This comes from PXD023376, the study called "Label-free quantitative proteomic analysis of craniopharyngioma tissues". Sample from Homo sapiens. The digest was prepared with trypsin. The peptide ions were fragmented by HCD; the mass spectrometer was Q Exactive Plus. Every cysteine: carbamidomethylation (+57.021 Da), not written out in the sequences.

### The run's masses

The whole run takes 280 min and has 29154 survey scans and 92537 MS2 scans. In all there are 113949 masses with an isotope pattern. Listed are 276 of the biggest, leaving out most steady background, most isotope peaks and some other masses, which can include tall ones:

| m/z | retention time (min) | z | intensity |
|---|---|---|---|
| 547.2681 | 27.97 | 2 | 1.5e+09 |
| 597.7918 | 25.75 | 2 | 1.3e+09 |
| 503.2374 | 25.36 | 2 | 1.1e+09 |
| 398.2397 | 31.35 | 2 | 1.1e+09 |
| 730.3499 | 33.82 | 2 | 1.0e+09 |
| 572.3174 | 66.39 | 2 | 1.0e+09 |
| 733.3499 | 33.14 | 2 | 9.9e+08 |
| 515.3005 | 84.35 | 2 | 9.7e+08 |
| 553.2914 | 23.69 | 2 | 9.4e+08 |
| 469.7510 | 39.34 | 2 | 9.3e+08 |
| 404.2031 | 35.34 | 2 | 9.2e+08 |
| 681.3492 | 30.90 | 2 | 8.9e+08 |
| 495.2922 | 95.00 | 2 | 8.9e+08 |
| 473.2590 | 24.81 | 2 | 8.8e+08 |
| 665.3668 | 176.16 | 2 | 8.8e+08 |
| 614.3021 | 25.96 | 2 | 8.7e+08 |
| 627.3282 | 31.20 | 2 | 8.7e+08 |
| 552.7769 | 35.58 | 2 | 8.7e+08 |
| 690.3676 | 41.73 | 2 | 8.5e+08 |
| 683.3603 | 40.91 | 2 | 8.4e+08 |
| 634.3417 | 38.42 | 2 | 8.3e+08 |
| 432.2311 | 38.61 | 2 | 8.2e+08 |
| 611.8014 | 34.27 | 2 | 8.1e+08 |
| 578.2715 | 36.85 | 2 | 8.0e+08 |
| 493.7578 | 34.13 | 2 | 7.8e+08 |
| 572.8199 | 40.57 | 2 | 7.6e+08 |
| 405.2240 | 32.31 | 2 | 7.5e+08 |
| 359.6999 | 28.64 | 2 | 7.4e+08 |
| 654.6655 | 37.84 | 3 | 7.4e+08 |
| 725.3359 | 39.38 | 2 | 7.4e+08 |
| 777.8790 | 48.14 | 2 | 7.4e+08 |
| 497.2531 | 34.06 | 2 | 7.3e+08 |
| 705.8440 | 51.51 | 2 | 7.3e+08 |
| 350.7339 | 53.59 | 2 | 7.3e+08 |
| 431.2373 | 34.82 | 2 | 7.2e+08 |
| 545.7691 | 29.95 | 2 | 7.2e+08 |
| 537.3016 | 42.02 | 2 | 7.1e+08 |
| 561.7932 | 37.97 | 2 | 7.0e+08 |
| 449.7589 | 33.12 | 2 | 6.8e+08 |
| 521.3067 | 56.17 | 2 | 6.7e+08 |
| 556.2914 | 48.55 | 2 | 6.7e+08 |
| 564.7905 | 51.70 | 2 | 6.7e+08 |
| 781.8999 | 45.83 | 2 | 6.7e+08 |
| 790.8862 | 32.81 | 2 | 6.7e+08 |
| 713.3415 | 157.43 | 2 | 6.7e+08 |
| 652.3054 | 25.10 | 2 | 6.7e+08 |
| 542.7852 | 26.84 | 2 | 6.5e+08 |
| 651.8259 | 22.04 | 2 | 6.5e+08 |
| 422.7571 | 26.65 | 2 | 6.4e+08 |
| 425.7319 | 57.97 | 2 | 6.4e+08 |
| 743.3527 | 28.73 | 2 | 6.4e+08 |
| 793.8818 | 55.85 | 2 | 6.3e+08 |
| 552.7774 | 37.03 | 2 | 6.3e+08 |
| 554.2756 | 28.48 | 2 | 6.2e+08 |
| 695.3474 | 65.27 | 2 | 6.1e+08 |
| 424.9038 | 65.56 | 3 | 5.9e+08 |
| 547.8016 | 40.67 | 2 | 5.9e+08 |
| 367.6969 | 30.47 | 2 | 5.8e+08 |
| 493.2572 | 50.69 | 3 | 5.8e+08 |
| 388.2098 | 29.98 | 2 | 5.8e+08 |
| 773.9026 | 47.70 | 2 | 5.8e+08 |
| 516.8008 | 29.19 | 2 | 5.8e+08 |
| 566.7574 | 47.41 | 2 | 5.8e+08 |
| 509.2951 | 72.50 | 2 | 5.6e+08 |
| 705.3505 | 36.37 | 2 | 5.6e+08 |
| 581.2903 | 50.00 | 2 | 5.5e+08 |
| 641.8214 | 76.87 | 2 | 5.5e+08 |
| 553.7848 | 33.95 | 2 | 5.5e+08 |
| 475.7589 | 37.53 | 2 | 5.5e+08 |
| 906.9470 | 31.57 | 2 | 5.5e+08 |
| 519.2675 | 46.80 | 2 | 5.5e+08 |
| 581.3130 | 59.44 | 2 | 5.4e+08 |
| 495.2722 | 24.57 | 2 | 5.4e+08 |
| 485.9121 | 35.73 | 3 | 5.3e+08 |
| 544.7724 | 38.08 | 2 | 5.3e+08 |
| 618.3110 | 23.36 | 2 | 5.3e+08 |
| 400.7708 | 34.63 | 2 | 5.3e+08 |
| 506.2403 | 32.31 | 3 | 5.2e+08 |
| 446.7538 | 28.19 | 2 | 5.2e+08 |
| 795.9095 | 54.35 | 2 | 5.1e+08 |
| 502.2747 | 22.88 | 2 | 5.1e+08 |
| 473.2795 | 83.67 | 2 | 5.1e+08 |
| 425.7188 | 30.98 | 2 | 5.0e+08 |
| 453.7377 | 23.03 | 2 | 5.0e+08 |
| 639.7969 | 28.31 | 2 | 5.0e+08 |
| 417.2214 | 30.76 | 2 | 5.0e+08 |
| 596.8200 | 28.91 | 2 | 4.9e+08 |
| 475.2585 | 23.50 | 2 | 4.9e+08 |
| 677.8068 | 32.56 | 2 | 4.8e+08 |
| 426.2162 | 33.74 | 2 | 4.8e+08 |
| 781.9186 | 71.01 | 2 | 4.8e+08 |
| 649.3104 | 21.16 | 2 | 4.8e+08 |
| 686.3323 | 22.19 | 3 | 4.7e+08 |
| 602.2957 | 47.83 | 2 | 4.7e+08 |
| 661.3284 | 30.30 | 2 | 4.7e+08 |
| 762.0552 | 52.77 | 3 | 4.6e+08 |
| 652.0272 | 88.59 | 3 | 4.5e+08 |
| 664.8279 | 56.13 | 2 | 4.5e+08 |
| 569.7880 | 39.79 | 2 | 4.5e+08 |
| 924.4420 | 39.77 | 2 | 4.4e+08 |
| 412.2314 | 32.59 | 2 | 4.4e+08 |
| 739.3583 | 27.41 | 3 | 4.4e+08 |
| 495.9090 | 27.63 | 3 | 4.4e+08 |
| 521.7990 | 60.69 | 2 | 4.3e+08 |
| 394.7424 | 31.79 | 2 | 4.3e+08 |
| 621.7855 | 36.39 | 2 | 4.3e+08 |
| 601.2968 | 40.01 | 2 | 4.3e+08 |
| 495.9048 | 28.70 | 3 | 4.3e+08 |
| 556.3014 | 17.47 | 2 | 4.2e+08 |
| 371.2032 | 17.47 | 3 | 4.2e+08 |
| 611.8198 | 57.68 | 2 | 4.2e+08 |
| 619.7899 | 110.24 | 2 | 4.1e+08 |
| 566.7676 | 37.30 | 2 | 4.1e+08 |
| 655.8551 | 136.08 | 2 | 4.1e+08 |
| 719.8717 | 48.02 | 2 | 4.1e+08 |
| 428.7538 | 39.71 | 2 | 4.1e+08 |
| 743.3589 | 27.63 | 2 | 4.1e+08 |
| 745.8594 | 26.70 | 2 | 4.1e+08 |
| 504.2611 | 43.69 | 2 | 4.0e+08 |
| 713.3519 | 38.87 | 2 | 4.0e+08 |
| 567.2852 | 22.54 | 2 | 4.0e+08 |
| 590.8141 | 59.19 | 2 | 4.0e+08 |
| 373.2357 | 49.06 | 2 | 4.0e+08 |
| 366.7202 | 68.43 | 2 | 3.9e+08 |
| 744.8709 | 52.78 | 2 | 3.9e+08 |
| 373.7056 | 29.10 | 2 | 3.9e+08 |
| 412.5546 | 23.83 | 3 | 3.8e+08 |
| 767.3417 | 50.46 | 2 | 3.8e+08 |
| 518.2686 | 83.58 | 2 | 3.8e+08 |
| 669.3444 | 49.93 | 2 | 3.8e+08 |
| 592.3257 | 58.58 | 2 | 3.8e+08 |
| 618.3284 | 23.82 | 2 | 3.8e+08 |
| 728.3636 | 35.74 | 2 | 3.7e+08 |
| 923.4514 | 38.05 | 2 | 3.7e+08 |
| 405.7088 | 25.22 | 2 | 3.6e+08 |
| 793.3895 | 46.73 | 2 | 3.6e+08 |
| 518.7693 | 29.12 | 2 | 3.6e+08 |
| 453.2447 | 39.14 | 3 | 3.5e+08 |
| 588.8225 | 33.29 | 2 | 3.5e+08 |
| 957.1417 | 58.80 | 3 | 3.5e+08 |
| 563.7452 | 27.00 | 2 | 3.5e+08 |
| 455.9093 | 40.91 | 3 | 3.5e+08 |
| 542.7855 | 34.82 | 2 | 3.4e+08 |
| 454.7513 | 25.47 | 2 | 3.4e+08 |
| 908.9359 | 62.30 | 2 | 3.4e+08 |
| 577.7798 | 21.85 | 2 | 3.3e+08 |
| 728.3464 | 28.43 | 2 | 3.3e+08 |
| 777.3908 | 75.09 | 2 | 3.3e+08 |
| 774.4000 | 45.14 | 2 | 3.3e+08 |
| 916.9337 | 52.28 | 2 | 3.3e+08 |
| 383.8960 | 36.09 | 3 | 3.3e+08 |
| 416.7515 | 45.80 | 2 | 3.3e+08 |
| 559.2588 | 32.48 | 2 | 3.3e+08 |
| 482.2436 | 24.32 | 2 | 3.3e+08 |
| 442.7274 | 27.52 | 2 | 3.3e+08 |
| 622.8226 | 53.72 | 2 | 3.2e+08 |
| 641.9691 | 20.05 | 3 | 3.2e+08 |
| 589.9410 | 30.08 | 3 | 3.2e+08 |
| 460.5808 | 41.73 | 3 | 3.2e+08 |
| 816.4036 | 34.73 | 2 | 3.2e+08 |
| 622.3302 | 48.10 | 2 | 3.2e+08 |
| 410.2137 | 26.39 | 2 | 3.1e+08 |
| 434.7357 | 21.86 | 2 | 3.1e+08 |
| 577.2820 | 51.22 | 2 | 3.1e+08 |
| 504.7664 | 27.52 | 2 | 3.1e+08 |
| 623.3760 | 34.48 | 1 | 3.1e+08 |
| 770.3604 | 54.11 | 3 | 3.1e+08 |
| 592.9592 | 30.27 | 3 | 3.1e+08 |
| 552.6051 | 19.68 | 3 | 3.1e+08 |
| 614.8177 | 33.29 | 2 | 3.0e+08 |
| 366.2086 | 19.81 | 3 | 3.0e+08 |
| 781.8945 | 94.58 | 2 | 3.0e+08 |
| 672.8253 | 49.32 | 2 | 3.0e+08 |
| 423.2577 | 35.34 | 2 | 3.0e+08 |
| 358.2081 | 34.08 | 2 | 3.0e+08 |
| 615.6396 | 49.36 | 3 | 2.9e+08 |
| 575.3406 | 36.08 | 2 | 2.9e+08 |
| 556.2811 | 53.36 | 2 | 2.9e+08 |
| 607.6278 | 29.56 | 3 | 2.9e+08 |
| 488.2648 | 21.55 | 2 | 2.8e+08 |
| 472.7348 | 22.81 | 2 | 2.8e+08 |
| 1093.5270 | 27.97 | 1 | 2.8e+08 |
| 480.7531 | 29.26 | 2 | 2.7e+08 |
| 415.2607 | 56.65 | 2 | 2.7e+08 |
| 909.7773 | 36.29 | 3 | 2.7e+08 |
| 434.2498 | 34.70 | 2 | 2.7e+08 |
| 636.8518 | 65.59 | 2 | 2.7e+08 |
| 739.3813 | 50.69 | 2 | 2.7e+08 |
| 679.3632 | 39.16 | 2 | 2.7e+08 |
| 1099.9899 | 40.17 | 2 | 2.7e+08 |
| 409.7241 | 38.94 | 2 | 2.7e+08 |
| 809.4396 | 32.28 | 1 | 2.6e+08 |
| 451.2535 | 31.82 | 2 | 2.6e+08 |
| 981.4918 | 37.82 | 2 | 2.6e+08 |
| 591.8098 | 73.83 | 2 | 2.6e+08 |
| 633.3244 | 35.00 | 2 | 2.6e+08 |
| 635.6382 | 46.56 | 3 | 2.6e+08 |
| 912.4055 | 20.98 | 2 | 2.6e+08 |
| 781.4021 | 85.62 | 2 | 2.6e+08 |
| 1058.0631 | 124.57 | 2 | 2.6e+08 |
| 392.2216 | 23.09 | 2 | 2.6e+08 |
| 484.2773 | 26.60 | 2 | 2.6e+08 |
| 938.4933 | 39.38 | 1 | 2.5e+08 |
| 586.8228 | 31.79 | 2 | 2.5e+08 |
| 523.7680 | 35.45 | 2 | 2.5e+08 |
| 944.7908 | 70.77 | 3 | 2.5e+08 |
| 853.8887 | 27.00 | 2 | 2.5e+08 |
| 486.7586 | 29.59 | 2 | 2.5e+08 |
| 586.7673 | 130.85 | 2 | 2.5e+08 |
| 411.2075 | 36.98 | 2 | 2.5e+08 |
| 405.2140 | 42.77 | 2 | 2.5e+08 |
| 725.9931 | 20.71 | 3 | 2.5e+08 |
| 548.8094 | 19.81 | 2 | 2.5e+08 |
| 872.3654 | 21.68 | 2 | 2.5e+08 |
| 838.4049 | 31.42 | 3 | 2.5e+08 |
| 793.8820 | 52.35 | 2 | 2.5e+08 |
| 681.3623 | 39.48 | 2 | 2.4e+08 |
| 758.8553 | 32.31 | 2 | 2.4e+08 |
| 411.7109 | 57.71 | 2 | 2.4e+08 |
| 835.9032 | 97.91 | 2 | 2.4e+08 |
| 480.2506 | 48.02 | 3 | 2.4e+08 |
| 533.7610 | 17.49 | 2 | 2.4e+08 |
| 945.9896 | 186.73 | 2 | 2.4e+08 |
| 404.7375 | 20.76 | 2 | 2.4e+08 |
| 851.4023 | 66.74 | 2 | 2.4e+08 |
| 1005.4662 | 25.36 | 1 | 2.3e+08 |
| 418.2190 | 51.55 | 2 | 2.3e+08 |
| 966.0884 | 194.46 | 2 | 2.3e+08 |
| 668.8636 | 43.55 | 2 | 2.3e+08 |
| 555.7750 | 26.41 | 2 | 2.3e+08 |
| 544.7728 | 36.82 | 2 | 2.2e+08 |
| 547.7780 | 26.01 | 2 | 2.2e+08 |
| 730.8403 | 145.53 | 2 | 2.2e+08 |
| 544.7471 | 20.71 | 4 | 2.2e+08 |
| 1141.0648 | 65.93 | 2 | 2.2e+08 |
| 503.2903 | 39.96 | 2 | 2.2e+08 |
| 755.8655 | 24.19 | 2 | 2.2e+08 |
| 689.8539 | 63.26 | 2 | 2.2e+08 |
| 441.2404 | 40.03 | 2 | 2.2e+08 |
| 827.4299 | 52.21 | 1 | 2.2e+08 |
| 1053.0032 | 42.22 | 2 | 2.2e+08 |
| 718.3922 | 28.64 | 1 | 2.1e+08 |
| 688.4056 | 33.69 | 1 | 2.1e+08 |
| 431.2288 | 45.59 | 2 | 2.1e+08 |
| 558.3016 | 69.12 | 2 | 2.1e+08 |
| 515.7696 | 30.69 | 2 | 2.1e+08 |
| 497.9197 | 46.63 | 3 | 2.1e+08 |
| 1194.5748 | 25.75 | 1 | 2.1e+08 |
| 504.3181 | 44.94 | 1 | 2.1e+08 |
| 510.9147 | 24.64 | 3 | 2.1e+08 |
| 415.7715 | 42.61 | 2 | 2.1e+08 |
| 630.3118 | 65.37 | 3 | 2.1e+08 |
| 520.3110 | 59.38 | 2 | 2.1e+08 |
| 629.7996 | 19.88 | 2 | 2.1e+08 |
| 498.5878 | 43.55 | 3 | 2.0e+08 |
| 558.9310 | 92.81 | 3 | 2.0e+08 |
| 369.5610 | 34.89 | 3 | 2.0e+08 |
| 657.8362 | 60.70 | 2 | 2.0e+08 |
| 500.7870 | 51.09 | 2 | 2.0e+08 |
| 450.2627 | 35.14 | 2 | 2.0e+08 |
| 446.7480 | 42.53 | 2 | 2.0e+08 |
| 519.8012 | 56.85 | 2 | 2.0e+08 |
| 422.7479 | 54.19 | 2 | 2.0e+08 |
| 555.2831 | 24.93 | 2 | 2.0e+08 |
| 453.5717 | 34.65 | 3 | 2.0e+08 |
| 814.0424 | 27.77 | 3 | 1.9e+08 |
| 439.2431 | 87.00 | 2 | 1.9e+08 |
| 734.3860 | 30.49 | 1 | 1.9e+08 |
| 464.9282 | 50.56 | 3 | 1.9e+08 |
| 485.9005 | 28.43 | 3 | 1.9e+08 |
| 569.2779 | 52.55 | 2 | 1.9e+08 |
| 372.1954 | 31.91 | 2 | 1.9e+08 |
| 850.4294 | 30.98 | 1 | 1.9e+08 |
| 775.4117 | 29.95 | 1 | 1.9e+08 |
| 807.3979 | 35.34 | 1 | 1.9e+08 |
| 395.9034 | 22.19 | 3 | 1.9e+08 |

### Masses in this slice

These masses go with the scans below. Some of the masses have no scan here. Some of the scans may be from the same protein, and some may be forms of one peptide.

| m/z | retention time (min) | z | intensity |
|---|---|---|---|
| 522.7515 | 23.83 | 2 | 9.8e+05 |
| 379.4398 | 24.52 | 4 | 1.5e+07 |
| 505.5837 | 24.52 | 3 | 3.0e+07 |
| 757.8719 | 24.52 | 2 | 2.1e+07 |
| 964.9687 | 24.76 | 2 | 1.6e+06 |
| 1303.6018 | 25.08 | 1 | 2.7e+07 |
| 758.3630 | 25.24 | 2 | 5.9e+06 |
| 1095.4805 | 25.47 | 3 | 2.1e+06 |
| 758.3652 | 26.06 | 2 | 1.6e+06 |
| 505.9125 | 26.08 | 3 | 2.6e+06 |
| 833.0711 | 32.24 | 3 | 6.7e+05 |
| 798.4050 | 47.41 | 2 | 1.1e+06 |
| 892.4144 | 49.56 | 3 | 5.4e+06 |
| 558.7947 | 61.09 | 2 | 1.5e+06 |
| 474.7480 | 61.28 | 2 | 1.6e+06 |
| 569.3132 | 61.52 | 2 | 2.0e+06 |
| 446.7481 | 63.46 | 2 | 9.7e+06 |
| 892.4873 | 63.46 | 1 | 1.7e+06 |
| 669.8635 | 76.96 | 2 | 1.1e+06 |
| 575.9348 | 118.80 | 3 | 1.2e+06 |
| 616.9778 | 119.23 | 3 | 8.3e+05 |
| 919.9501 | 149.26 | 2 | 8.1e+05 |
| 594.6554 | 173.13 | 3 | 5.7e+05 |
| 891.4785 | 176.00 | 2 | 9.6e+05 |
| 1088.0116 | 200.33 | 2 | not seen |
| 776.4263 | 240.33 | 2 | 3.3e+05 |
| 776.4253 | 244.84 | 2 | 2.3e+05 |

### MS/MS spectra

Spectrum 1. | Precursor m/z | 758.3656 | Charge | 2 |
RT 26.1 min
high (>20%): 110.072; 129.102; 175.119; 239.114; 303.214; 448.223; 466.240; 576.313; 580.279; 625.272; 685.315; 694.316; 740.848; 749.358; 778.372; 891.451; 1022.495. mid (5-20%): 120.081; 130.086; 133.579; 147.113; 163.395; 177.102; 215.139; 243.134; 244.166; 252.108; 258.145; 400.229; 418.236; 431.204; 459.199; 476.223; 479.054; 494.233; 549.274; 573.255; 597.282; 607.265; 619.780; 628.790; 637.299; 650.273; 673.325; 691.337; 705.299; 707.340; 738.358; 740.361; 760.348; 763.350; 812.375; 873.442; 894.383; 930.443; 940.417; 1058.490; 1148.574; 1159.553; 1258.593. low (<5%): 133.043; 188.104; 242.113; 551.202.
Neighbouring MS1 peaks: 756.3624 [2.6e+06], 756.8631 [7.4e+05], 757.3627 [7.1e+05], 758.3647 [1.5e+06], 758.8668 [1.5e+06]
Proposed peptides:
1. ELNHMLSDTGN[+0.9840]RK (confidence 98%)
From: Protein S100-A16 (S100A16, Q96FQ6)
Peak labels: 147.113 [y1 +K]; 303.214 [y2 +R]; 418.236 [y3 +N[+0.9840]]; 576.313 [y5 +TG]; 691.337 [y6 +D]; 778.372 [y7 +S]; 891.451 [y8 +L]; 1022.495 [y9 +M]; 1159.553 [y10 +H]; 580.279 [y10(2+)]; 637.299 [y11(2+) +N]; 243.134 [b2 +EL]; 494.233 [b4 +NH]; 625.272 [b5 +M]; 738.358 [b6 +L]; 940.417 [b8 +SD]; 607.265 [b11(2+) +TGN[+0.9840]]; 685.315 [b12(2+) +R]; 129.102 [y1-H2O]; 130.086 [y1-NH3]; 400.229 [y3-H2O]; 673.325 [y6-H2O]; 760.348 [y7-H2O]; 873.442 [y8-H2O]; 628.790 [y11-NH3(2+)]; 476.223 [b4-H2O]; 215.139 [a2]; 466.240 [a4]; 597.282 [a5]; 749.358 [precursor-H2O(2+)]; 252.108 [internal-NH]; 110.072 [Imm-H]

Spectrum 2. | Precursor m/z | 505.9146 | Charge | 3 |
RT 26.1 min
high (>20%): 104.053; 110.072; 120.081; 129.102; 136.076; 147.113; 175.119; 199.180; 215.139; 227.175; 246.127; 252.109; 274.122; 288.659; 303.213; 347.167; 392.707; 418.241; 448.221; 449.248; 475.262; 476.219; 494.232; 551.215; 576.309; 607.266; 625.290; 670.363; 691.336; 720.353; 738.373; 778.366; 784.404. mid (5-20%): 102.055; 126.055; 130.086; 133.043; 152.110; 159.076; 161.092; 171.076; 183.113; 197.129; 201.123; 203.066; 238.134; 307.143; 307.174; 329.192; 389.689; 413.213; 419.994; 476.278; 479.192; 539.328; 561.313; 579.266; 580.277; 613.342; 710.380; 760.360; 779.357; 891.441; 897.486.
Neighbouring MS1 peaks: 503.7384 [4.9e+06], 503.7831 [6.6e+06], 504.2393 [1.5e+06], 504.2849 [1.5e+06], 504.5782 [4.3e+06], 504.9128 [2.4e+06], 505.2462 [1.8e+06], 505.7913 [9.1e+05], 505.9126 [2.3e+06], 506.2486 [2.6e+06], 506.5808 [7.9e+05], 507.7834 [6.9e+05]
The same neutral mass as scan 1, in a different charge state and at about the same time. Shared peaks include scan 1's y1, y2, y3, y5, y6, y7, y8 and y10(2+).
Proposed peptides:
1. ELNHMLSDTGN[+0.9840]RK (confidence 95%)
From: Protein S100-A16 (S100A16, Q96FQ6)
Peak labels: 147.113 [y1 +K]; 303.213 [y2 +R]; 152.110 [y2(2+)]; 418.241 [y3 +N[+0.9840]]; 475.262 [y4 +G]; 238.134 [y4(2+)]; 576.309 [y5 +T]; 288.659 [y5(2+)]; 691.336 [y6 +D]; 778.366 [y7 +S]; 389.689 [y7(2+)]; 891.441 [y8 +L]; 580.277 [y10(2+) +HM]; 494.232 [b4]; 607.266 [b11(2+)]; 129.102 [y1-H2O]; 130.086 [y1-NH3]; 760.360 [y7-H2O]; 476.219 [b4-H2O]; 720.353 [b6-H2O]; 102.055 [a1]; 215.139 [a2]; 159.076 [internal-TG]; 183.113 [internal-LS-H2O]; 201.123 [internal-LS]; 203.066 [internal-SD]; 252.109 [internal-NH]; 104.053 [Imm-M]; 110.072 [Imm-H]

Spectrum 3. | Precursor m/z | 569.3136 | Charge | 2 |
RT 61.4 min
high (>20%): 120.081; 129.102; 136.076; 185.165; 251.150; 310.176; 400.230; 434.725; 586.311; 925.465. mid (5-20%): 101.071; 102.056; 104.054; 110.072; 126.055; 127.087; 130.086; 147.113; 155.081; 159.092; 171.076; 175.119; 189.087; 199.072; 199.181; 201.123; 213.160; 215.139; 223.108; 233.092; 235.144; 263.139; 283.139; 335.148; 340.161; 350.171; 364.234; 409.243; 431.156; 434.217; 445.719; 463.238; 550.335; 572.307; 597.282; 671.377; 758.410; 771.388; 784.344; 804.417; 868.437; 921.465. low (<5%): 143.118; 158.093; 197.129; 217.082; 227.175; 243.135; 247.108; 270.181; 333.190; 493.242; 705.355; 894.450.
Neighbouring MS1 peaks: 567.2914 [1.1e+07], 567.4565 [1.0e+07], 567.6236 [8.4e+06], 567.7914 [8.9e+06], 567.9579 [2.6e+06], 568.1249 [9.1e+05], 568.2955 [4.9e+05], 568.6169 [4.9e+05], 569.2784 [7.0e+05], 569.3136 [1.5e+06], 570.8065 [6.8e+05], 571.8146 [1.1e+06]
Proposed peptides:
1. LVGPGQWPGAR (confidence 99%)
From: Flavin-containing monooxygenase 3 (FMO3, P31513)
Peak labels: 175.119 [y1 +R]; 400.230 [y4 +PGA]; 586.311 [y5 +W]; 771.388 [y7 +GQ]; 868.437 [y8 +P]; 434.725 [y8(2+)]; 925.465 [y9 +G]; 463.238 [y9(2+)]; 213.160 [b2 +LV]; 270.181 [b3 +G]; 158.093 [y1-NH3]; 185.165 [a2]; 283.139 [internal-PGQ]; 340.161 [internal-GPGQ]; 101.071 [Imm-Q]; 159.092 [Imm-W]

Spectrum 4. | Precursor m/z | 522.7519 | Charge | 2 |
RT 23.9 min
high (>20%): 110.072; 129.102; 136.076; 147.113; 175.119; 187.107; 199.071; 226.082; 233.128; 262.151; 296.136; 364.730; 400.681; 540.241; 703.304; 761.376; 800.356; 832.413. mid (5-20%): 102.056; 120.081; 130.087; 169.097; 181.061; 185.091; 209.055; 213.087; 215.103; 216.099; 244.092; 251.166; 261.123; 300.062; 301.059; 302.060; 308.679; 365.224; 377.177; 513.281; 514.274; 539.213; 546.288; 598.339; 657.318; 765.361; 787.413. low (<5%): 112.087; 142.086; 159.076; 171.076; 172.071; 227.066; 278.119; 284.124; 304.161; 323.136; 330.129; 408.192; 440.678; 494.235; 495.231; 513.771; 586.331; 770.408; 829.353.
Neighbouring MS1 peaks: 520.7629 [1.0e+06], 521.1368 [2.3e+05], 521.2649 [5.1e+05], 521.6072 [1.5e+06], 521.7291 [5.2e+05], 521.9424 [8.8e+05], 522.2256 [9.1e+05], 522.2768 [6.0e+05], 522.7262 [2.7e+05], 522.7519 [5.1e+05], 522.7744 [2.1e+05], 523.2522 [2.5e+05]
Proposed peptides:
1. DPASQEIER (confidence 65%)
From: Aconitate hydratase, mitochondrial (ACO2, Q99798), if the peptide is right
Peak labels: 175.119 [y1 +R]; 304.161 [y2 +E]; 546.288 [y4 +EI]; 761.376 [y6 +SQ]; 832.413 [y7 +A]; 213.087 [b2 +DP]; 284.124 [b3 +A]; 657.318 [y5-NH3]; 185.091 [a2]; 102.056 [Imm-E]; 112.087 [Imm-R-NH3]

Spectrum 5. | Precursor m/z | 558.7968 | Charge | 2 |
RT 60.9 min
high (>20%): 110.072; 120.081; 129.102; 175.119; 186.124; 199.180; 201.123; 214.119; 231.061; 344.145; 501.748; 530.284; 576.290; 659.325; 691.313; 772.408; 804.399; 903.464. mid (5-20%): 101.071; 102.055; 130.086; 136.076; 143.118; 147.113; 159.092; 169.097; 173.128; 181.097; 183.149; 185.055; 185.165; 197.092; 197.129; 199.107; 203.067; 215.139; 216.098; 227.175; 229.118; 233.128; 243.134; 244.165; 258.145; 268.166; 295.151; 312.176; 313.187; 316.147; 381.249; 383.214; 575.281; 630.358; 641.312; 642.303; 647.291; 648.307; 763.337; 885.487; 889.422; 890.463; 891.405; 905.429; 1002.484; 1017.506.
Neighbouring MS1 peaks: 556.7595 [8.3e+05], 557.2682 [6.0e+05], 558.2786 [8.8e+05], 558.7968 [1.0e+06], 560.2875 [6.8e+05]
Proposed peptides:
1. VNVIDNTWR (confidence 90%)
From: Metaxin-3 (MTX3, Q5HYI7)
Peak labels: 175.119 [y1 +R]; 576.290 [y4 +NTW]; 691.313 [y5 +D]; 804.399 [y6 +I]; 903.464 [y7 +V]; 1017.506 [y8 +N]; 214.119 [b2 +VN]; 313.187 [b3 +V]; 197.092 [b2-NH3]; 186.124 [a2]; 159.092 [Imm-W]
Probable co-eluting peptide: DDIIEFAHR, 2+, precursor 558.28. Ions: 231.061 [b2]; 312.176 [y2]; 344.145 [b3]; 383.214 [y3]; 530.284 [y4]; 659.325 [y5]; 772.408 [y6]

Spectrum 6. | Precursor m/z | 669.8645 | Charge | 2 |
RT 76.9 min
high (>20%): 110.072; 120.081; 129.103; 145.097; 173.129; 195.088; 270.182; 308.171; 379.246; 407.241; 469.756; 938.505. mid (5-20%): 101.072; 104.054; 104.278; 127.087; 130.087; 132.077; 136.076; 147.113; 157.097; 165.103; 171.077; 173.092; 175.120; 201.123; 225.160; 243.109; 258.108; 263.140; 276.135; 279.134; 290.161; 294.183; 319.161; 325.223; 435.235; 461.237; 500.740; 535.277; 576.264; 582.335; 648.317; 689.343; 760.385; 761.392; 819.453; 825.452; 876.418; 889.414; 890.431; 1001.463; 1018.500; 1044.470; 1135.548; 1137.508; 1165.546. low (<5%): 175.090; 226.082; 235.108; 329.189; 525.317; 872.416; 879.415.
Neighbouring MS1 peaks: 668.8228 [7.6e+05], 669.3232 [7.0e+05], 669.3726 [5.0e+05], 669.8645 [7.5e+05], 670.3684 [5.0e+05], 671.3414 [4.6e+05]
Proposed peptides:
1. VGLMP[+15.9949]GSVGPVGPR (confidence 65%)
From: Collagen alpha-2(V) chain (COL5A2, P05997), if the peptide is right
Peak labels: 175.120 [y1 +R]; 329.189 [y3 +GP]; 525.317 [y5 +PV]; 582.335 [y6 +G]; 825.452 [y9 +GSV]; 938.505 [y10 +P[+15.9949]]; 469.756 [y10(2+)]; 535.277 [y11(2+) +M]; 157.097 [b2 +VG]; 270.182 [b3 +L]; 129.103 [a2]; 258.108 [internal-P[+15.9949]GS]; 104.054 [Imm-M]

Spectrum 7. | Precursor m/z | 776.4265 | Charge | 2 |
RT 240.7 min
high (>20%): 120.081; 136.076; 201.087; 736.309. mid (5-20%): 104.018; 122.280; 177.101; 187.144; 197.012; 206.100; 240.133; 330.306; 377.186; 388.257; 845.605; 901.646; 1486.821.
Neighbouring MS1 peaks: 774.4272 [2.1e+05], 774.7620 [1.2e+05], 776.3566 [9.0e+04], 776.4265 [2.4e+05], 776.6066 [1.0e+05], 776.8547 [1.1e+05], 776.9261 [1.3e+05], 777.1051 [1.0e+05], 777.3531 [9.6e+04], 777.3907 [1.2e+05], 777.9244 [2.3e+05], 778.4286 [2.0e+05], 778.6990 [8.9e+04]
Proposed peptides:
1. EAYGDISERKLLR picked at isotope +2 (confidence 35%)
From: Polypeptide N-acetylgalactosaminyltransferase 4 (GALNT4, Q8N4A0), if the peptide is right
Peak labels: 201.087 [b2 +EA]; 736.309 [b7]; 136.076 [Imm-Y]

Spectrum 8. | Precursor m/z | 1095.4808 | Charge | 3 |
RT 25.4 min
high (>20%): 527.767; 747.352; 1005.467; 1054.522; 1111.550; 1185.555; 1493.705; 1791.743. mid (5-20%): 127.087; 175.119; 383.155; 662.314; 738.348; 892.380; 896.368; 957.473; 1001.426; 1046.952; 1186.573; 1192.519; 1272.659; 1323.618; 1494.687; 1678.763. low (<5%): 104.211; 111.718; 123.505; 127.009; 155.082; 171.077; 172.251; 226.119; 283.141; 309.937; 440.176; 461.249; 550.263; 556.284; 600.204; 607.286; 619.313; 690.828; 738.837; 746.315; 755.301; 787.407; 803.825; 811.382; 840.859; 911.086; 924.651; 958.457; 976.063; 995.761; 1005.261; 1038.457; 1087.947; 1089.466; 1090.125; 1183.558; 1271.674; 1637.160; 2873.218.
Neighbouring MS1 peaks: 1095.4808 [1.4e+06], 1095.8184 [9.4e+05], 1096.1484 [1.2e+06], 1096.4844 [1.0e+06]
Proposed peptides:
1. GPAGPP[+15.9949]GGP[+15.9949]GDKGDP[+15.9949]GEDGQP[+15.9949]GPDGPP[+15.9949]GPAGTTGQR (confidence 70%)
From: Collagen alpha-2(V) chain (COL5A2, P05997), if the peptide is right
Peak labels: 175.119 [y1 +R]; 461.249 [y4 +TGQ]; 619.313 [y6 +GT]; 787.407 [y8 +PA]; 957.473 [y10 +P[+15.9949]G]; 1054.522 [y11 +P]; 527.767 [y11(2+)]; 1111.550 [y12 +G]; 556.284 [y12(2+)]; 1323.618 [y14 +PD]; 662.314 [y14(2+)]; 690.828 [y15(2+) +G]; 1493.705 [y16 +P[+15.9949]]; 747.352 [y16(2+)]; 811.382 [y17(2+) +Q]; 1678.763 [y18 +G]; 1046.952 [y22(2+)]; 155.082 [b2 +GP]; 226.119 [b3 +A]; 283.141 [b4 +G]; 550.263 [b7 +PP[+15.9949]G]; 607.286 [b8 +G]; 892.380 [b11 +P[+15.9949]GD]; 1192.519 [b14 +KGD]; 746.315 [b17(2+) +P[+15.9949]GE]; 803.825 [b18(2+) +D]; 1791.743 [b20 +GQ]; 896.368 [b20(2+)]; 738.348 [y16-H2O(2+)]; 738.837 [y16-NH3(2+)]; 1038.457 [y22-NH3(2+)]; 127.087 [a2]; 1089.466 [precursor-H2O(3+)]; 171.077 [internal-P[+15.9949]G]; 383.155 [internal-P[+15.9949]GPD]; 440.176 [internal-P[+15.9949]GPDG]

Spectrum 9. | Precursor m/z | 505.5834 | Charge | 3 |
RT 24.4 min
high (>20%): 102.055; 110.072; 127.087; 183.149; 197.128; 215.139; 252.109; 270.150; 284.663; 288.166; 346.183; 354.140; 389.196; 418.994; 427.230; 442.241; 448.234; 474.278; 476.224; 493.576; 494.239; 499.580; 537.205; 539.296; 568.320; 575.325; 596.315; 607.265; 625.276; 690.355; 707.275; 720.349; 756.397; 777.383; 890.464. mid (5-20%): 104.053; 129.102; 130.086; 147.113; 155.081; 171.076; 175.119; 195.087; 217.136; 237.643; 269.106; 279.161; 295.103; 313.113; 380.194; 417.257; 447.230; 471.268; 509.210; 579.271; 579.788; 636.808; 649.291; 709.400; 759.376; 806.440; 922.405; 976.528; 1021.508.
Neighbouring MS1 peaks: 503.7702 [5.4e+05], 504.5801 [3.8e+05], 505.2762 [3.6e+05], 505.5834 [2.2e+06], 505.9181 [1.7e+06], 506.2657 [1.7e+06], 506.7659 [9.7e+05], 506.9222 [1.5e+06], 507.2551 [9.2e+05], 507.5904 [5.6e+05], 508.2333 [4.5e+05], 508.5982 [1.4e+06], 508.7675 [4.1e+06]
Relative to scan 1, this peptide measures about 0.99 Da lighter. Shared peaks include that scan's b4, b5 and y1. Shifted by that mass: that scan's y3 to 417.257, y5 to 575.325, y6 to 690.355, y7 to 777.383, y8 to 890.464.
Proposed peptides:
1. ELNHMLSDTGNRK (confidence 99%)
From: Protein S100-A16 (S100A16, Q96FQ6)
Peak labels: 147.113 [y1 +K]; 417.257 [y3 +NR]; 474.278 [y4 +G]; 237.643 [y4(2+)]; 575.325 [y5 +T]; 288.166 [y5(2+)]; 690.355 [y6 +D]; 777.383 [y7 +S]; 389.196 [y7(2+)]; 890.464 [y8 +L]; 1021.508 [y9 +M]; 579.788 [y10(2+) +H]; 636.808 [y11(2+) +N]; 494.239 [b4]; 625.276 [b5 +M]; 129.102 [y1-H2O]; 130.086 [y1-NH3]; 279.161 [y5-H2O(2+)]; 759.376 [y7-H2O]; 380.194 [y7-H2O(2+)]; 476.224 [b4-H2O]; 607.265 [b5-H2O]; 720.349 [b6-H2O]; 922.405 [b8-H2O]; 102.055 [a1]; 215.139 [a2]; 499.580 [precursor-H2O(3+)]; 252.109 [internal-NH]; 269.106 [internal-HM]; 104.053 [Imm-M]; 110.072 [Imm-H]

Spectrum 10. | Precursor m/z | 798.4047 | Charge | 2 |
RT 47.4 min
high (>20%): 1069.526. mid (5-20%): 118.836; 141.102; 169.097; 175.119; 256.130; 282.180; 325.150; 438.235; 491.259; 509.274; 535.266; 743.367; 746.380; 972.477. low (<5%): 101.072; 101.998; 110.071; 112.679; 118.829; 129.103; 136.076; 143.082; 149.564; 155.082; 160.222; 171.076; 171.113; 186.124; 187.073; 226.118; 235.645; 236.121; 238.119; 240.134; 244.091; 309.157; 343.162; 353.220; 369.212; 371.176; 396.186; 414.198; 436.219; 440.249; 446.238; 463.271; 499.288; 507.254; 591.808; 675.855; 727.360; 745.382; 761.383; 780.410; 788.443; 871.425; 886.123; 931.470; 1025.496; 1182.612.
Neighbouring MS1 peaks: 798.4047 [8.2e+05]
Proposed peptides:
1. ASSPALPTQPAEEAAR (confidence 99%)
From: Cyclic AMP-responsive element-binding protein 1 (CREB1, P16220)
Peak labels: 175.119 [y1 +R]; 446.238 [y4 +EAA]; 743.367 [y7 +PAE]; 871.425 [y8 +Q]; 436.219 [y8(2+)]; 972.477 [y9 +T]; 1069.526 [y10 +P]; 535.266 [y10(2+)]; 1182.612 [y11 +L]; 591.808 [y11(2+)]; 675.855 [y13(2+) +PA]; 343.162 [b4]; 414.198 [b5 +A]; 325.150 [b4-H2O]; 396.186 [b5-H2O]; 509.274 [b6-H2O]; 141.102 [internal-PA-CO]; 143.082 [internal-AA]; 169.097 [internal-PA]; 226.118 [internal-QP]; 238.119 [internal-SPA-H2O]; 256.130 [internal-SPA]; 282.180 [internal-PAL]; 369.212 [internal-SPAL]; 440.249 [internal-LPTQ]; 101.072 [Imm-Q]

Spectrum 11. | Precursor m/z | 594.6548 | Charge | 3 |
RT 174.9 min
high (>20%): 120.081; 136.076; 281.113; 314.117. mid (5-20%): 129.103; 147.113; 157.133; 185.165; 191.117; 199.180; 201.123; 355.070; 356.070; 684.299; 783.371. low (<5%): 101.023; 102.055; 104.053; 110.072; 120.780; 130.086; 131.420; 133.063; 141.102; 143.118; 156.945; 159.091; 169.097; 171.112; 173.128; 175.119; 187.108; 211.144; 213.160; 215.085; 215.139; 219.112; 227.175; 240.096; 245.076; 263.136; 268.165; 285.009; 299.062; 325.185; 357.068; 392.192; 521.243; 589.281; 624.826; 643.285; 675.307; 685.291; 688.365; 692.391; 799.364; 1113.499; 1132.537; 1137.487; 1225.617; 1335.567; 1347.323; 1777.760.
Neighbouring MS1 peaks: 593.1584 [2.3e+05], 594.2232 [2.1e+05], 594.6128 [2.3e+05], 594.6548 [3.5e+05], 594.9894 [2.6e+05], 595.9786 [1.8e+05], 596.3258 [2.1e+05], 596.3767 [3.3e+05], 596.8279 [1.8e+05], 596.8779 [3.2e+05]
Proposed peptides:
1. VLPAVGISYVVYENMK (confidence 90%)
From: Mitochondrial adenyl nucleotide antiporter SLC25A24 (SLC25A24, Q6NUK1)
Peak labels: 147.113 [y1 +K]; 392.192 [y3 +NM]; 521.243 [y4 +E]; 684.299 [y5 +Y]; 783.371 [y6 +V]; 1132.537 [y9 +SYV]; 213.160 [b2 +VL]; 129.103 [y1-H2O]; 130.086 [y1-NH3]; 185.165 [a2]; 102.055 [Imm-E]; 104.053 [Imm-M]; 136.076 [Imm-Y]

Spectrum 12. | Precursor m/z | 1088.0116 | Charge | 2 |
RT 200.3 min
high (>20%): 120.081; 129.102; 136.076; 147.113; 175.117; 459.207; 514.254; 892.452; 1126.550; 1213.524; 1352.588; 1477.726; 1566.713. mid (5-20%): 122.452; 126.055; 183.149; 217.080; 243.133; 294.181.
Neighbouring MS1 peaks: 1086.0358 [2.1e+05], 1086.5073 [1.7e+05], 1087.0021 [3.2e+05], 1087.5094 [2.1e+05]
Proposed peptides: no confident match

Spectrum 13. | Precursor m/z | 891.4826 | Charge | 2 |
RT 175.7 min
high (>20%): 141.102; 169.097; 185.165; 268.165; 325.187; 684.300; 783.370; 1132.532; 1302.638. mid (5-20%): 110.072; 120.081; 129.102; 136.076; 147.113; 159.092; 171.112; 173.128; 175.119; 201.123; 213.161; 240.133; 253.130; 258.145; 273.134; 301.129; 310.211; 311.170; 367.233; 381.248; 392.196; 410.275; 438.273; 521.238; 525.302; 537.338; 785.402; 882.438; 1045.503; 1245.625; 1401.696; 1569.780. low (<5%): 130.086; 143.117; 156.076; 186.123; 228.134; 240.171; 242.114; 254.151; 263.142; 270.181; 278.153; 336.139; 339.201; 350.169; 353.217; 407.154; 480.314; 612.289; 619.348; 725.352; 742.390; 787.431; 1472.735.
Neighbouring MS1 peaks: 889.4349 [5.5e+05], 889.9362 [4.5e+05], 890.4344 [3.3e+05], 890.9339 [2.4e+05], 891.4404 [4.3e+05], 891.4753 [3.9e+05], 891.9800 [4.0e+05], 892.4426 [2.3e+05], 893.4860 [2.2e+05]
Same neutral mass as scan 11, in a different charge state. Shared peaks include scan 11's b2, y1, y3, y4, y5, y6 and y9.
Proposed peptides:
1. VLPAVGISYVVYENMK (confidence 99%)
From: Mitochondrial adenyl nucleotide antiporter SLC25A24 (SLC25A24, Q6NUK1)
Peak labels: 147.113 [y1 +K]; 278.153 [y2 +M]; 392.196 [y3 +N]; 521.238 [y4 +E]; 684.300 [y5 +Y]; 783.370 [y6 +V]; 882.438 [y7 +V]; 1045.503 [y8 +Y]; 1132.532 [y9 +S]; 1245.625 [y10 +I]; 1302.638 [y11 +G]; 1401.696 [y12 +V]; 1472.735 [y13 +A]; 785.402 [y14(2+) +P]; 213.161 [b2 +VL]; 310.211 [b3 +P]; 381.248 [b4 +A]; 480.314 [b5 +V]; 537.338 [b6 +G]; 129.102 [y1-H2O]; 130.086 [y1-NH3]; 185.165 [a2]; 141.102 [internal-PA-CO]; 143.117 [internal-AV-CO]; 169.097 [internal-PA]; 171.112 [internal-AV]; 173.128 [internal-IS-CO]; 201.123 [internal-IS]; 228.134 [internal-AVG]; 240.133 [internal-GIS-H2O]; 258.145 [internal-GIS]; 268.165 [internal-PAV]; 270.181 [internal-VGI]; 325.187 [internal-PAVG]; 350.169 [internal-SYV]; 407.154 [internal-YEN]; 438.273 [internal-PAVGI]; 525.302 [internal-PAVGIS]; 136.076 [Imm-Y]

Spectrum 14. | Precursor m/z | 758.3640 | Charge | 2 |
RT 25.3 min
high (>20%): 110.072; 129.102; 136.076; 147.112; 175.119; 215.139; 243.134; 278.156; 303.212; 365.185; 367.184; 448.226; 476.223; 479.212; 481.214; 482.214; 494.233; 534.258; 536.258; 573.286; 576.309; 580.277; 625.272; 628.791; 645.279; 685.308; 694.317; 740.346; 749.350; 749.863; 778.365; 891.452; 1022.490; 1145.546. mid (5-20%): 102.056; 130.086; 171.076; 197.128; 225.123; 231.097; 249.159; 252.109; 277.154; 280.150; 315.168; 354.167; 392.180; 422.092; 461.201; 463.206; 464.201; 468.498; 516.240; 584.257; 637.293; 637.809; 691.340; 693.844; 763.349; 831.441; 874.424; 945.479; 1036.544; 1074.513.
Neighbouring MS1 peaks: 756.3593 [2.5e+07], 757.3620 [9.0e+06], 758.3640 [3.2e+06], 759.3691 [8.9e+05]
The same precursor as scan 1. Recurring here: scan 1's y2, y5, y6, y7, y8, y9, y10(2+) and y11(2+).
Proposed peptides:
1. ELNHMLSDTGN[+0.9840]RK (confidence 99%)
From: Protein S100-A16 (S100A16, Q96FQ6)
Peak labels: 147.112 [y1 +K]; 303.212 [y2 +R]; 576.309 [y5 +TGN[+0.9840]]; 691.340 [y6 +D]; 778.365 [y7 +S]; 891.452 [y8 +L]; 1022.490 [y9 +M]; 580.277 [y10(2+) +H]; 637.293 [y11(2+) +N]; 693.844 [y12(2+) +L]; 243.134 [b2 +EL]; 494.233 [b4 +NH]; 625.272 [b5 +M]; 685.308 [b12(2+)]; 129.102 [y1-H2O]; 130.086 [y1-NH3]; 874.424 [y8-NH3]; 628.791 [y11-NH3(2+)]; 225.123 [b2-H2O]; 476.223 [b4-H2O]; 102.056 [a1]; 215.139 [a2]; 749.350 [precursor-H2O(2+)]; 252.109 [internal-NH]; 110.072 [Imm-H]

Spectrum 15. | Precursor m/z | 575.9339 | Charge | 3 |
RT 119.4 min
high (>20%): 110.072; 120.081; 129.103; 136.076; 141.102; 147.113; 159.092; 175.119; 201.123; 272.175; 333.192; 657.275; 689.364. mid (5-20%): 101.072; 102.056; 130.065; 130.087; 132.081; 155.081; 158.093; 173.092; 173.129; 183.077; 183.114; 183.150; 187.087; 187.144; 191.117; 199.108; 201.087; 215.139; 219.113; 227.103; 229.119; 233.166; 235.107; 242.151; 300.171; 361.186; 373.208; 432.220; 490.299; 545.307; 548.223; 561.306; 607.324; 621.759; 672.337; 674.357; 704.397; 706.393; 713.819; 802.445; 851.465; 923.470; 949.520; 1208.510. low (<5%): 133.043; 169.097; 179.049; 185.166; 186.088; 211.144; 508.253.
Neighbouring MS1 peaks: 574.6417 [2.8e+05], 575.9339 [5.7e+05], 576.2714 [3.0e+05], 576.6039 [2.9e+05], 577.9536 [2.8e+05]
Proposed peptides:
1. PTPSQCCGHRLAADR (confidence 80%)
Peak labels: 175.119 [y1 +R]; 361.186 [y3 +AD]; 432.220 [y4 +A]; 545.307 [y5 +L]; 199.108 [b2 +PT]; 158.093 [y1-NH3]; 101.072 [Imm-Q]; 110.072 [Imm-H]; 133.043 [Imm-C(cam)]

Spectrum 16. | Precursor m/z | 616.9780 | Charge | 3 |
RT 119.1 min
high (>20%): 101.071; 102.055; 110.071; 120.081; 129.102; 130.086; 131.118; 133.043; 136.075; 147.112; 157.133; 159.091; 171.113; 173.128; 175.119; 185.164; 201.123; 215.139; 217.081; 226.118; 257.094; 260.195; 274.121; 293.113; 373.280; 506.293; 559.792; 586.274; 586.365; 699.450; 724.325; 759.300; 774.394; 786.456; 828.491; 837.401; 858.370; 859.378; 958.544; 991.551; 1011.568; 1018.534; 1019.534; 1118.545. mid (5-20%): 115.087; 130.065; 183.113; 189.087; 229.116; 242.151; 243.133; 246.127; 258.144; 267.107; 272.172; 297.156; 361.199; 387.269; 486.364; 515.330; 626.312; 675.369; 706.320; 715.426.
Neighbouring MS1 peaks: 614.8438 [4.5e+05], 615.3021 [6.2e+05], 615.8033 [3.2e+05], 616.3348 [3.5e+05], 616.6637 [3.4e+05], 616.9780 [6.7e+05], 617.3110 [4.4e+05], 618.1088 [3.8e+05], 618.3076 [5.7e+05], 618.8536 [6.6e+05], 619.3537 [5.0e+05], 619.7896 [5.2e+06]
Proposed peptides:
1. GAHYSNEVYELAQVLR (confidence 99%)
From: GTPase IMAP family member 1 (GIMAP1, Q8WWP7)
Peak labels: 175.119 [y1 +R]; 387.269 [y3 +VL]; 515.330 [y4 +Q]; 586.365 [y5 +A]; 699.450 [y6 +L]; 828.491 [y7 +E]; 991.551 [y8 +Y]; 759.300 [b7]; 858.370 [b8 +V]; 101.071 [a2]; 102.055 [Imm-E]; 110.071 [Imm-H]; 136.075 [Imm-Y]; 859.378 [b8+i]

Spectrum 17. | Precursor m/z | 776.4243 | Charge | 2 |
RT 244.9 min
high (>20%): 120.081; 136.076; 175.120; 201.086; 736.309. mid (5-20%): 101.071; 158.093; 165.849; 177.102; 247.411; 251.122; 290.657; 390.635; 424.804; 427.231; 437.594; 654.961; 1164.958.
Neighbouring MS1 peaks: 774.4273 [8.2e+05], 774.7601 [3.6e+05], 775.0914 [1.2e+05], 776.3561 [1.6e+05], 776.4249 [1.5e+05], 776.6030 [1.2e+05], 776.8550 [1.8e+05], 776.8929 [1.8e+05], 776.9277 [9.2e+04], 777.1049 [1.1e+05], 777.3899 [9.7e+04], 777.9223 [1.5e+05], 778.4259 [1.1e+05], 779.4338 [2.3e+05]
Proposed peptides:
1. EAYGDISERKLLR picked at isotope +2 (confidence 55%)
From: Polypeptide N-acetylgalactosaminyltransferase 4 (GALNT4, Q8N4A0), if the peptide is right
Peak labels: 175.120 [y1 +R]; 201.086 [b2 +EA]; 736.309 [b7]; 158.093 [y1-NH3]; 136.076 [Imm-Y]

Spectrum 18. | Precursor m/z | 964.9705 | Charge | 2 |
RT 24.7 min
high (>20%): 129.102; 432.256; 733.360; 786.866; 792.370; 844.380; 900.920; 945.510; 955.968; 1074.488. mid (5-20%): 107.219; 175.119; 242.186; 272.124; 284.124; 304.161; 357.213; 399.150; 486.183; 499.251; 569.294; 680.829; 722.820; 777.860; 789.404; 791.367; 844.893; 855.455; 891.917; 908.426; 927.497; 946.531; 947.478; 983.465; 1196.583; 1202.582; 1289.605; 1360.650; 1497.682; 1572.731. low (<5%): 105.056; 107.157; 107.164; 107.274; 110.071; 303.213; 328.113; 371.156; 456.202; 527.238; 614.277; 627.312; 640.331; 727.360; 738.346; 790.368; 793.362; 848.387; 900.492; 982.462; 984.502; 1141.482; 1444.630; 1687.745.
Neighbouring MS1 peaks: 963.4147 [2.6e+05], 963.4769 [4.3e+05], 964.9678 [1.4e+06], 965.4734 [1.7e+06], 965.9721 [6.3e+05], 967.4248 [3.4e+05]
Proposed peptides: unknown

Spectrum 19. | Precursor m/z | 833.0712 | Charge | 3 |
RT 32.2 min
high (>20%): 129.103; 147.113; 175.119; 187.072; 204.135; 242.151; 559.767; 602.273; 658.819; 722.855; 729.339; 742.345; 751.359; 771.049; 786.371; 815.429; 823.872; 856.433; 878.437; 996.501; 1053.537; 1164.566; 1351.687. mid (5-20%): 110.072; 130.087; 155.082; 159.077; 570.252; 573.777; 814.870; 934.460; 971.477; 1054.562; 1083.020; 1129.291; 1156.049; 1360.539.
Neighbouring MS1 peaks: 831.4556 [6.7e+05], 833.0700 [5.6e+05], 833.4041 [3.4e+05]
Proposed peptides:
1. GEAGP[+15.9949]KGEP[+15.9949]GPHGIQGPIGPP[+15.9949]GEEGK (confidence 65%)
From: Collagen alpha-2(V) chain (COL5A2, P05997), if the peptide is right
Peak labels: 147.113 [y1 +K]; 204.135 [y2 +G]; 729.339 [y7]; 786.371 [y8 +G]; 996.501 [y10 +PI]; 1053.537 [y11 +G]; 1351.687 [y14 +GIQ]; 878.437 [y18(2+)]; 971.477 [y20(2+) +GE]; 1156.049 [y24(2+)]; 771.049 [y24(3+)]; 187.072 [b2 +GE]; 742.345 [b8]; 602.273 [b13(2+)]; 658.819 [b14(2+) +I]; 722.855 [b15(2+) +Q]; 751.359 [b16(2+) +G]; 856.433 [b18(2+) +PI]; 1083.020 [b23(2+)]; 129.103 [y1-H2O]; 130.087 [y1-NH3]; 1164.566 [y12-NH3]; 934.460 [y19-NH3(2+)]; 159.077 [a2]; 155.082 [internal-GP]; 242.151 [internal-P[+15.9949]K]; 110.072 [Imm-H]

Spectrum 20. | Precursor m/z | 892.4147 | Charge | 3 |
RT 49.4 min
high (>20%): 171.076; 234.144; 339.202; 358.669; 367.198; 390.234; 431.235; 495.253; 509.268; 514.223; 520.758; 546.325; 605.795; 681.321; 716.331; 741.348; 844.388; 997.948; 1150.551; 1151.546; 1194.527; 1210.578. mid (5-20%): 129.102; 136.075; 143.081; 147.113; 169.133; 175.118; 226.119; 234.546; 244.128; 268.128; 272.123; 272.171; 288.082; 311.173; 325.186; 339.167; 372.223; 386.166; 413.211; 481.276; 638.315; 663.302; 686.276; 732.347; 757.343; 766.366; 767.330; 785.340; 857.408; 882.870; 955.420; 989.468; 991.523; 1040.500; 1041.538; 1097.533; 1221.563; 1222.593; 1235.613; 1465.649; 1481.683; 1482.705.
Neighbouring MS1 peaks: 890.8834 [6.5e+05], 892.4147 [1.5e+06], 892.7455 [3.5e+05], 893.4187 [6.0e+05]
Proposed peptides:
1. GDP[+15.9949]GPAGLP[+15.9949]GSQGAP[+15.9949]GTP[+15.9949]GPVGAP[+15.9949]GDAGQR (confidence 35%)
From: Collagen alpha-2(V) chain (COL5A2, P05997), if the peptide is right
Peak labels: 175.118 [y1 +R]; 431.235 [y4 +AGQ]; 716.331 [y7 +P[+15.9949]GD]; 358.669 [y7(2+)]; 844.388 [y9 +GA]; 1040.500 [y11 +PV]; 520.758 [y11(2+)]; 1097.533 [y12 +G]; 1210.578 [y13 +P[+15.9949]]; 605.795 [y13(2+)]; 1481.683 [y16 +P[+15.9949]GT]; 741.348 [y16(2+)]; 997.948 [y22(2+)]; 681.321 [b8]; 1194.527 [b14]; 1465.649 [b17 +P[+15.9949]GT]; 732.347 [y16-H2O(2+)]; 663.302 [b8-H2O]; 143.081 [internal-P[+15.9949]G-CO]; 171.076 [internal-P[+15.9949]G]; 226.119 [internal-GPA]; 268.128 [internal-P[+15.9949]GP]; 272.123 [internal-P[+15.9949]GT]; 311.173 [internal-GPVG]; 325.186 [internal-PVGA]; 339.167 [internal-P[+15.9949]GPA]; 339.202 [internal-PAGL]; 367.198 [internal-P[+15.9949]GPV]; 386.166 [internal-P[+15.9949]GSQ]; 495.253 [internal-P[+15.9949]GPVGA]; 509.268 [internal-P[+15.9949]GPAGL]; 514.223 [internal-P[+15.9949]GSQGA]

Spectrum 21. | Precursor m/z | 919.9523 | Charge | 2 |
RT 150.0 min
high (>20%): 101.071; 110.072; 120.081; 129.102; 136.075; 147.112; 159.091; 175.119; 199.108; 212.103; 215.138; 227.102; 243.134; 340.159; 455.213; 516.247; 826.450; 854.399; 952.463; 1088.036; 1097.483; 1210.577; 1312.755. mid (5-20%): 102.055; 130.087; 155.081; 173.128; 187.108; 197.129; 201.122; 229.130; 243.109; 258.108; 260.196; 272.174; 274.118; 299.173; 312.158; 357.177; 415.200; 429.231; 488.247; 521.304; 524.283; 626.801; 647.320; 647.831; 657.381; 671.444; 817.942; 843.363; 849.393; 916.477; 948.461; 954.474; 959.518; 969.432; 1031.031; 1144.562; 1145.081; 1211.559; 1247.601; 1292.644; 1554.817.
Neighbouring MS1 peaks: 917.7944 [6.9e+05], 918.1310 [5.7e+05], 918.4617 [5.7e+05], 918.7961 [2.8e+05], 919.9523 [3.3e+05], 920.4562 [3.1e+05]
Proposed peptides:
1. LTDWILQDGSADTFTR (confidence 99%)
From: Antigen peptide transporter 1 (TAP1, Q03518)
Peak labels: 175.119 [y1 +R]; 524.283 [y4 +TFT]; 854.399 [y8]; 969.432 [y9 +D]; 1097.483 [y10 +Q]; 1210.577 [y11 +L]; 215.138 [b2 +LT]; 516.247 [b4 +DW]; 197.129 [b2-H2O]; 312.158 [b3-H2O]; 488.247 [a4]; 357.177 [internal-LQD]; 415.200 [internal-DWI]; 101.071 [Imm-Q]; 120.081 [Imm-F]; 159.091 [Imm-W]

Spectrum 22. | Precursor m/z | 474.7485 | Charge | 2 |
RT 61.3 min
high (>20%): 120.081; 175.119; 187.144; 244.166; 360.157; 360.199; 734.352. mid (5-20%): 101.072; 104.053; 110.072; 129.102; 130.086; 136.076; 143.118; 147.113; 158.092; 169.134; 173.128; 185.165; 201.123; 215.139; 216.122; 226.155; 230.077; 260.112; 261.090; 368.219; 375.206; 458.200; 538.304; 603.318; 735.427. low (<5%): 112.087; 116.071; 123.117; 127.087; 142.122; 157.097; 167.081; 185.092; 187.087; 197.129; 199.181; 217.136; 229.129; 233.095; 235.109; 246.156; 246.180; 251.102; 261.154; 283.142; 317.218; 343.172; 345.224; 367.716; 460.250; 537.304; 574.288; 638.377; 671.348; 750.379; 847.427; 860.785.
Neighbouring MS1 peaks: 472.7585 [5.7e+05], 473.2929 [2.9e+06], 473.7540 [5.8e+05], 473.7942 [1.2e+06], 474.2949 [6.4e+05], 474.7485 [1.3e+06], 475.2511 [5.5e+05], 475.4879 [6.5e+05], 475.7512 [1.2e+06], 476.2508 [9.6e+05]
Proposed peptides:
1. TLMEVMPK (confidence 99%)
From: Cytoplasmic FMR1-interacting protein 1 (CYFIP1, Q7L576)
Peak labels: 147.113 [y1 +K]; 244.166 [y2 +P]; 375.206 [y3 +M]; 603.318 [y5 +EV]; 734.352 [y6 +M]; 215.139 [b2 +TL]; 574.288 [b5 +MEV]; 129.102 [y1-H2O]; 130.086 [y1-NH3]; 226.155 [y2-H2O]; 229.129 [y4-NH3(2+)]; 197.129 [b2-H2O]; 187.144 [a2]; 233.095 [internal-ME-CO]; 261.090 [internal-ME]; 360.157 [internal-MEV]; 104.053 [Imm-M]

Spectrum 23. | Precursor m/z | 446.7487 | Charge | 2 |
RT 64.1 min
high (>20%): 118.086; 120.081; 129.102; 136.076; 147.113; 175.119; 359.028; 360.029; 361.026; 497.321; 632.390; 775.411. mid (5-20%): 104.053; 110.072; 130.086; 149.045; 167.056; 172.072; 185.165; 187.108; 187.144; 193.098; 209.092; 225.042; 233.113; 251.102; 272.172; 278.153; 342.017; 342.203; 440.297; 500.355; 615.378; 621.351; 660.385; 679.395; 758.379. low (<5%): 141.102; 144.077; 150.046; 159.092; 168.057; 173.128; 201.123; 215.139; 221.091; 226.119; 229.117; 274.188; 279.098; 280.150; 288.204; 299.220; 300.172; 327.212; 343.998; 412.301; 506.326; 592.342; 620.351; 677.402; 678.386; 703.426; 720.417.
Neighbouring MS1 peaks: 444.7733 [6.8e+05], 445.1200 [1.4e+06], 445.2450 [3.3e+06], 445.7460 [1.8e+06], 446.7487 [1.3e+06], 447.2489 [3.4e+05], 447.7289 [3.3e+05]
Proposed peptides:
1. RGIIGYDV (confidence 98%)
From: ATP synthase F(0) complex subunit g, mitochondrial (ATP5MG, O75964)
Peak labels: 118.086 [y1 +V]; 233.113 [y2 +D]; 327.212 [b3 +RGI]; 440.297 [b4 +I]; 497.321 [b5 +G]; 660.385 [b6 +Y]; 775.411 [b7 +D]; 758.379 [b7-NH3]; 299.220 [a3]; 412.301 [a4]; 632.390 [a6]; 136.076 [Imm-Y]

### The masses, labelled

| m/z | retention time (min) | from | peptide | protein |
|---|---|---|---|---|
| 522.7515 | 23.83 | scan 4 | DPASQEIER (uncertain) | ACO2, if the peptide is right |
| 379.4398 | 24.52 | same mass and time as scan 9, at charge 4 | ELNHMLSDTGNRK | S100A16 |
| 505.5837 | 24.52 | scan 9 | ELNHMLSDTGNRK | S100A16 |
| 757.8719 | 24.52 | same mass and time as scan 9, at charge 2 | ELNHMLSDTGNRK | S100A16 |
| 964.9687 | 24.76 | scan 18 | not assigned | - |
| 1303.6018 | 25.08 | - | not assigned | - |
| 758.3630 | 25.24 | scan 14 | ELNHMLSDTGN[+0.9840]RK | S100A16 |
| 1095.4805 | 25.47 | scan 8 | GPAGPP[+15.9949]GGP[+15.9949]GDKGDP[+15.9949]GEDGQP[+15.9949]GPDGPP[+15.9949]GPAGTTGQR (uncertain) | COL5A2, if the peptide is right |
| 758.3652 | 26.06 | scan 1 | ELNHMLSDTGN[+0.9840]RK | S100A16 |
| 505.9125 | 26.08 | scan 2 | ELNHMLSDTGN[+0.9840]RK | S100A16 |
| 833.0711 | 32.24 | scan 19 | GEAGP[+15.9949]KGEP[+15.9949]GPHGIQGPIGPP[+15.9949]GEEGK (uncertain) | COL5A2, if the peptide is right |
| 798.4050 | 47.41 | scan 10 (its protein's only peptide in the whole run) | ASSPALPTQPAEEAAR | CREB1 (rests on one peptide) |
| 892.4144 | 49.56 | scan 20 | GDP[+15.9949]GPAGLP[+15.9949]GSQGAP[+15.9949]GTP[+15.9949]GPVGAP[+15.9949]GDAGQR (only a guess) | COL5A2, if the peptide is right |
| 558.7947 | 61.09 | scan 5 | VNVIDNTWR | MTX3 |
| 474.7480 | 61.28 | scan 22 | TLMEVMPK | CYFIP1 |
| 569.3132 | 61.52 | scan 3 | LVGPGQWPGAR | FMO3 |
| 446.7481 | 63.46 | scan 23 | RGIIGYDV | ATP5MG |
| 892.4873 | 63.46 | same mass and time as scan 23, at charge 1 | RGIIGYDV | ATP5MG |
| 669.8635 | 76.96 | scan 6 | VGLMP[+15.9949]GSVGPVGPR (uncertain) | COL5A2, if the peptide is right |
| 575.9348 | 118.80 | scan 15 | PTPSQCCGHRLAADR (uncertain) | - |
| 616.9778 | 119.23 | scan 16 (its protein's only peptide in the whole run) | GAHYSNEVYELAQVLR | GIMAP1 (rests on one peptide) |
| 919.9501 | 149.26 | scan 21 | LTDWILQDGSADTFTR | TAP1 |
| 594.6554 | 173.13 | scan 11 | VLPAVGISYVVYENMK | SLC25A24 |
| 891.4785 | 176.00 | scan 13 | VLPAVGISYVVYENMK | SLC25A24 |
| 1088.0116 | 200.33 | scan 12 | not assigned | - |
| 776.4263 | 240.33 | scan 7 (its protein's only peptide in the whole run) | EAYGDISERKLLR picked at isotope +2 (only a guess) | GALNT4, if the peptide is right (rests on one peptide) |
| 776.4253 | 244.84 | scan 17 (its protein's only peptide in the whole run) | EAYGDISERKLLR picked at isotope +2 (uncertain) | GALNT4, if the peptide is right (rests on one peptide) |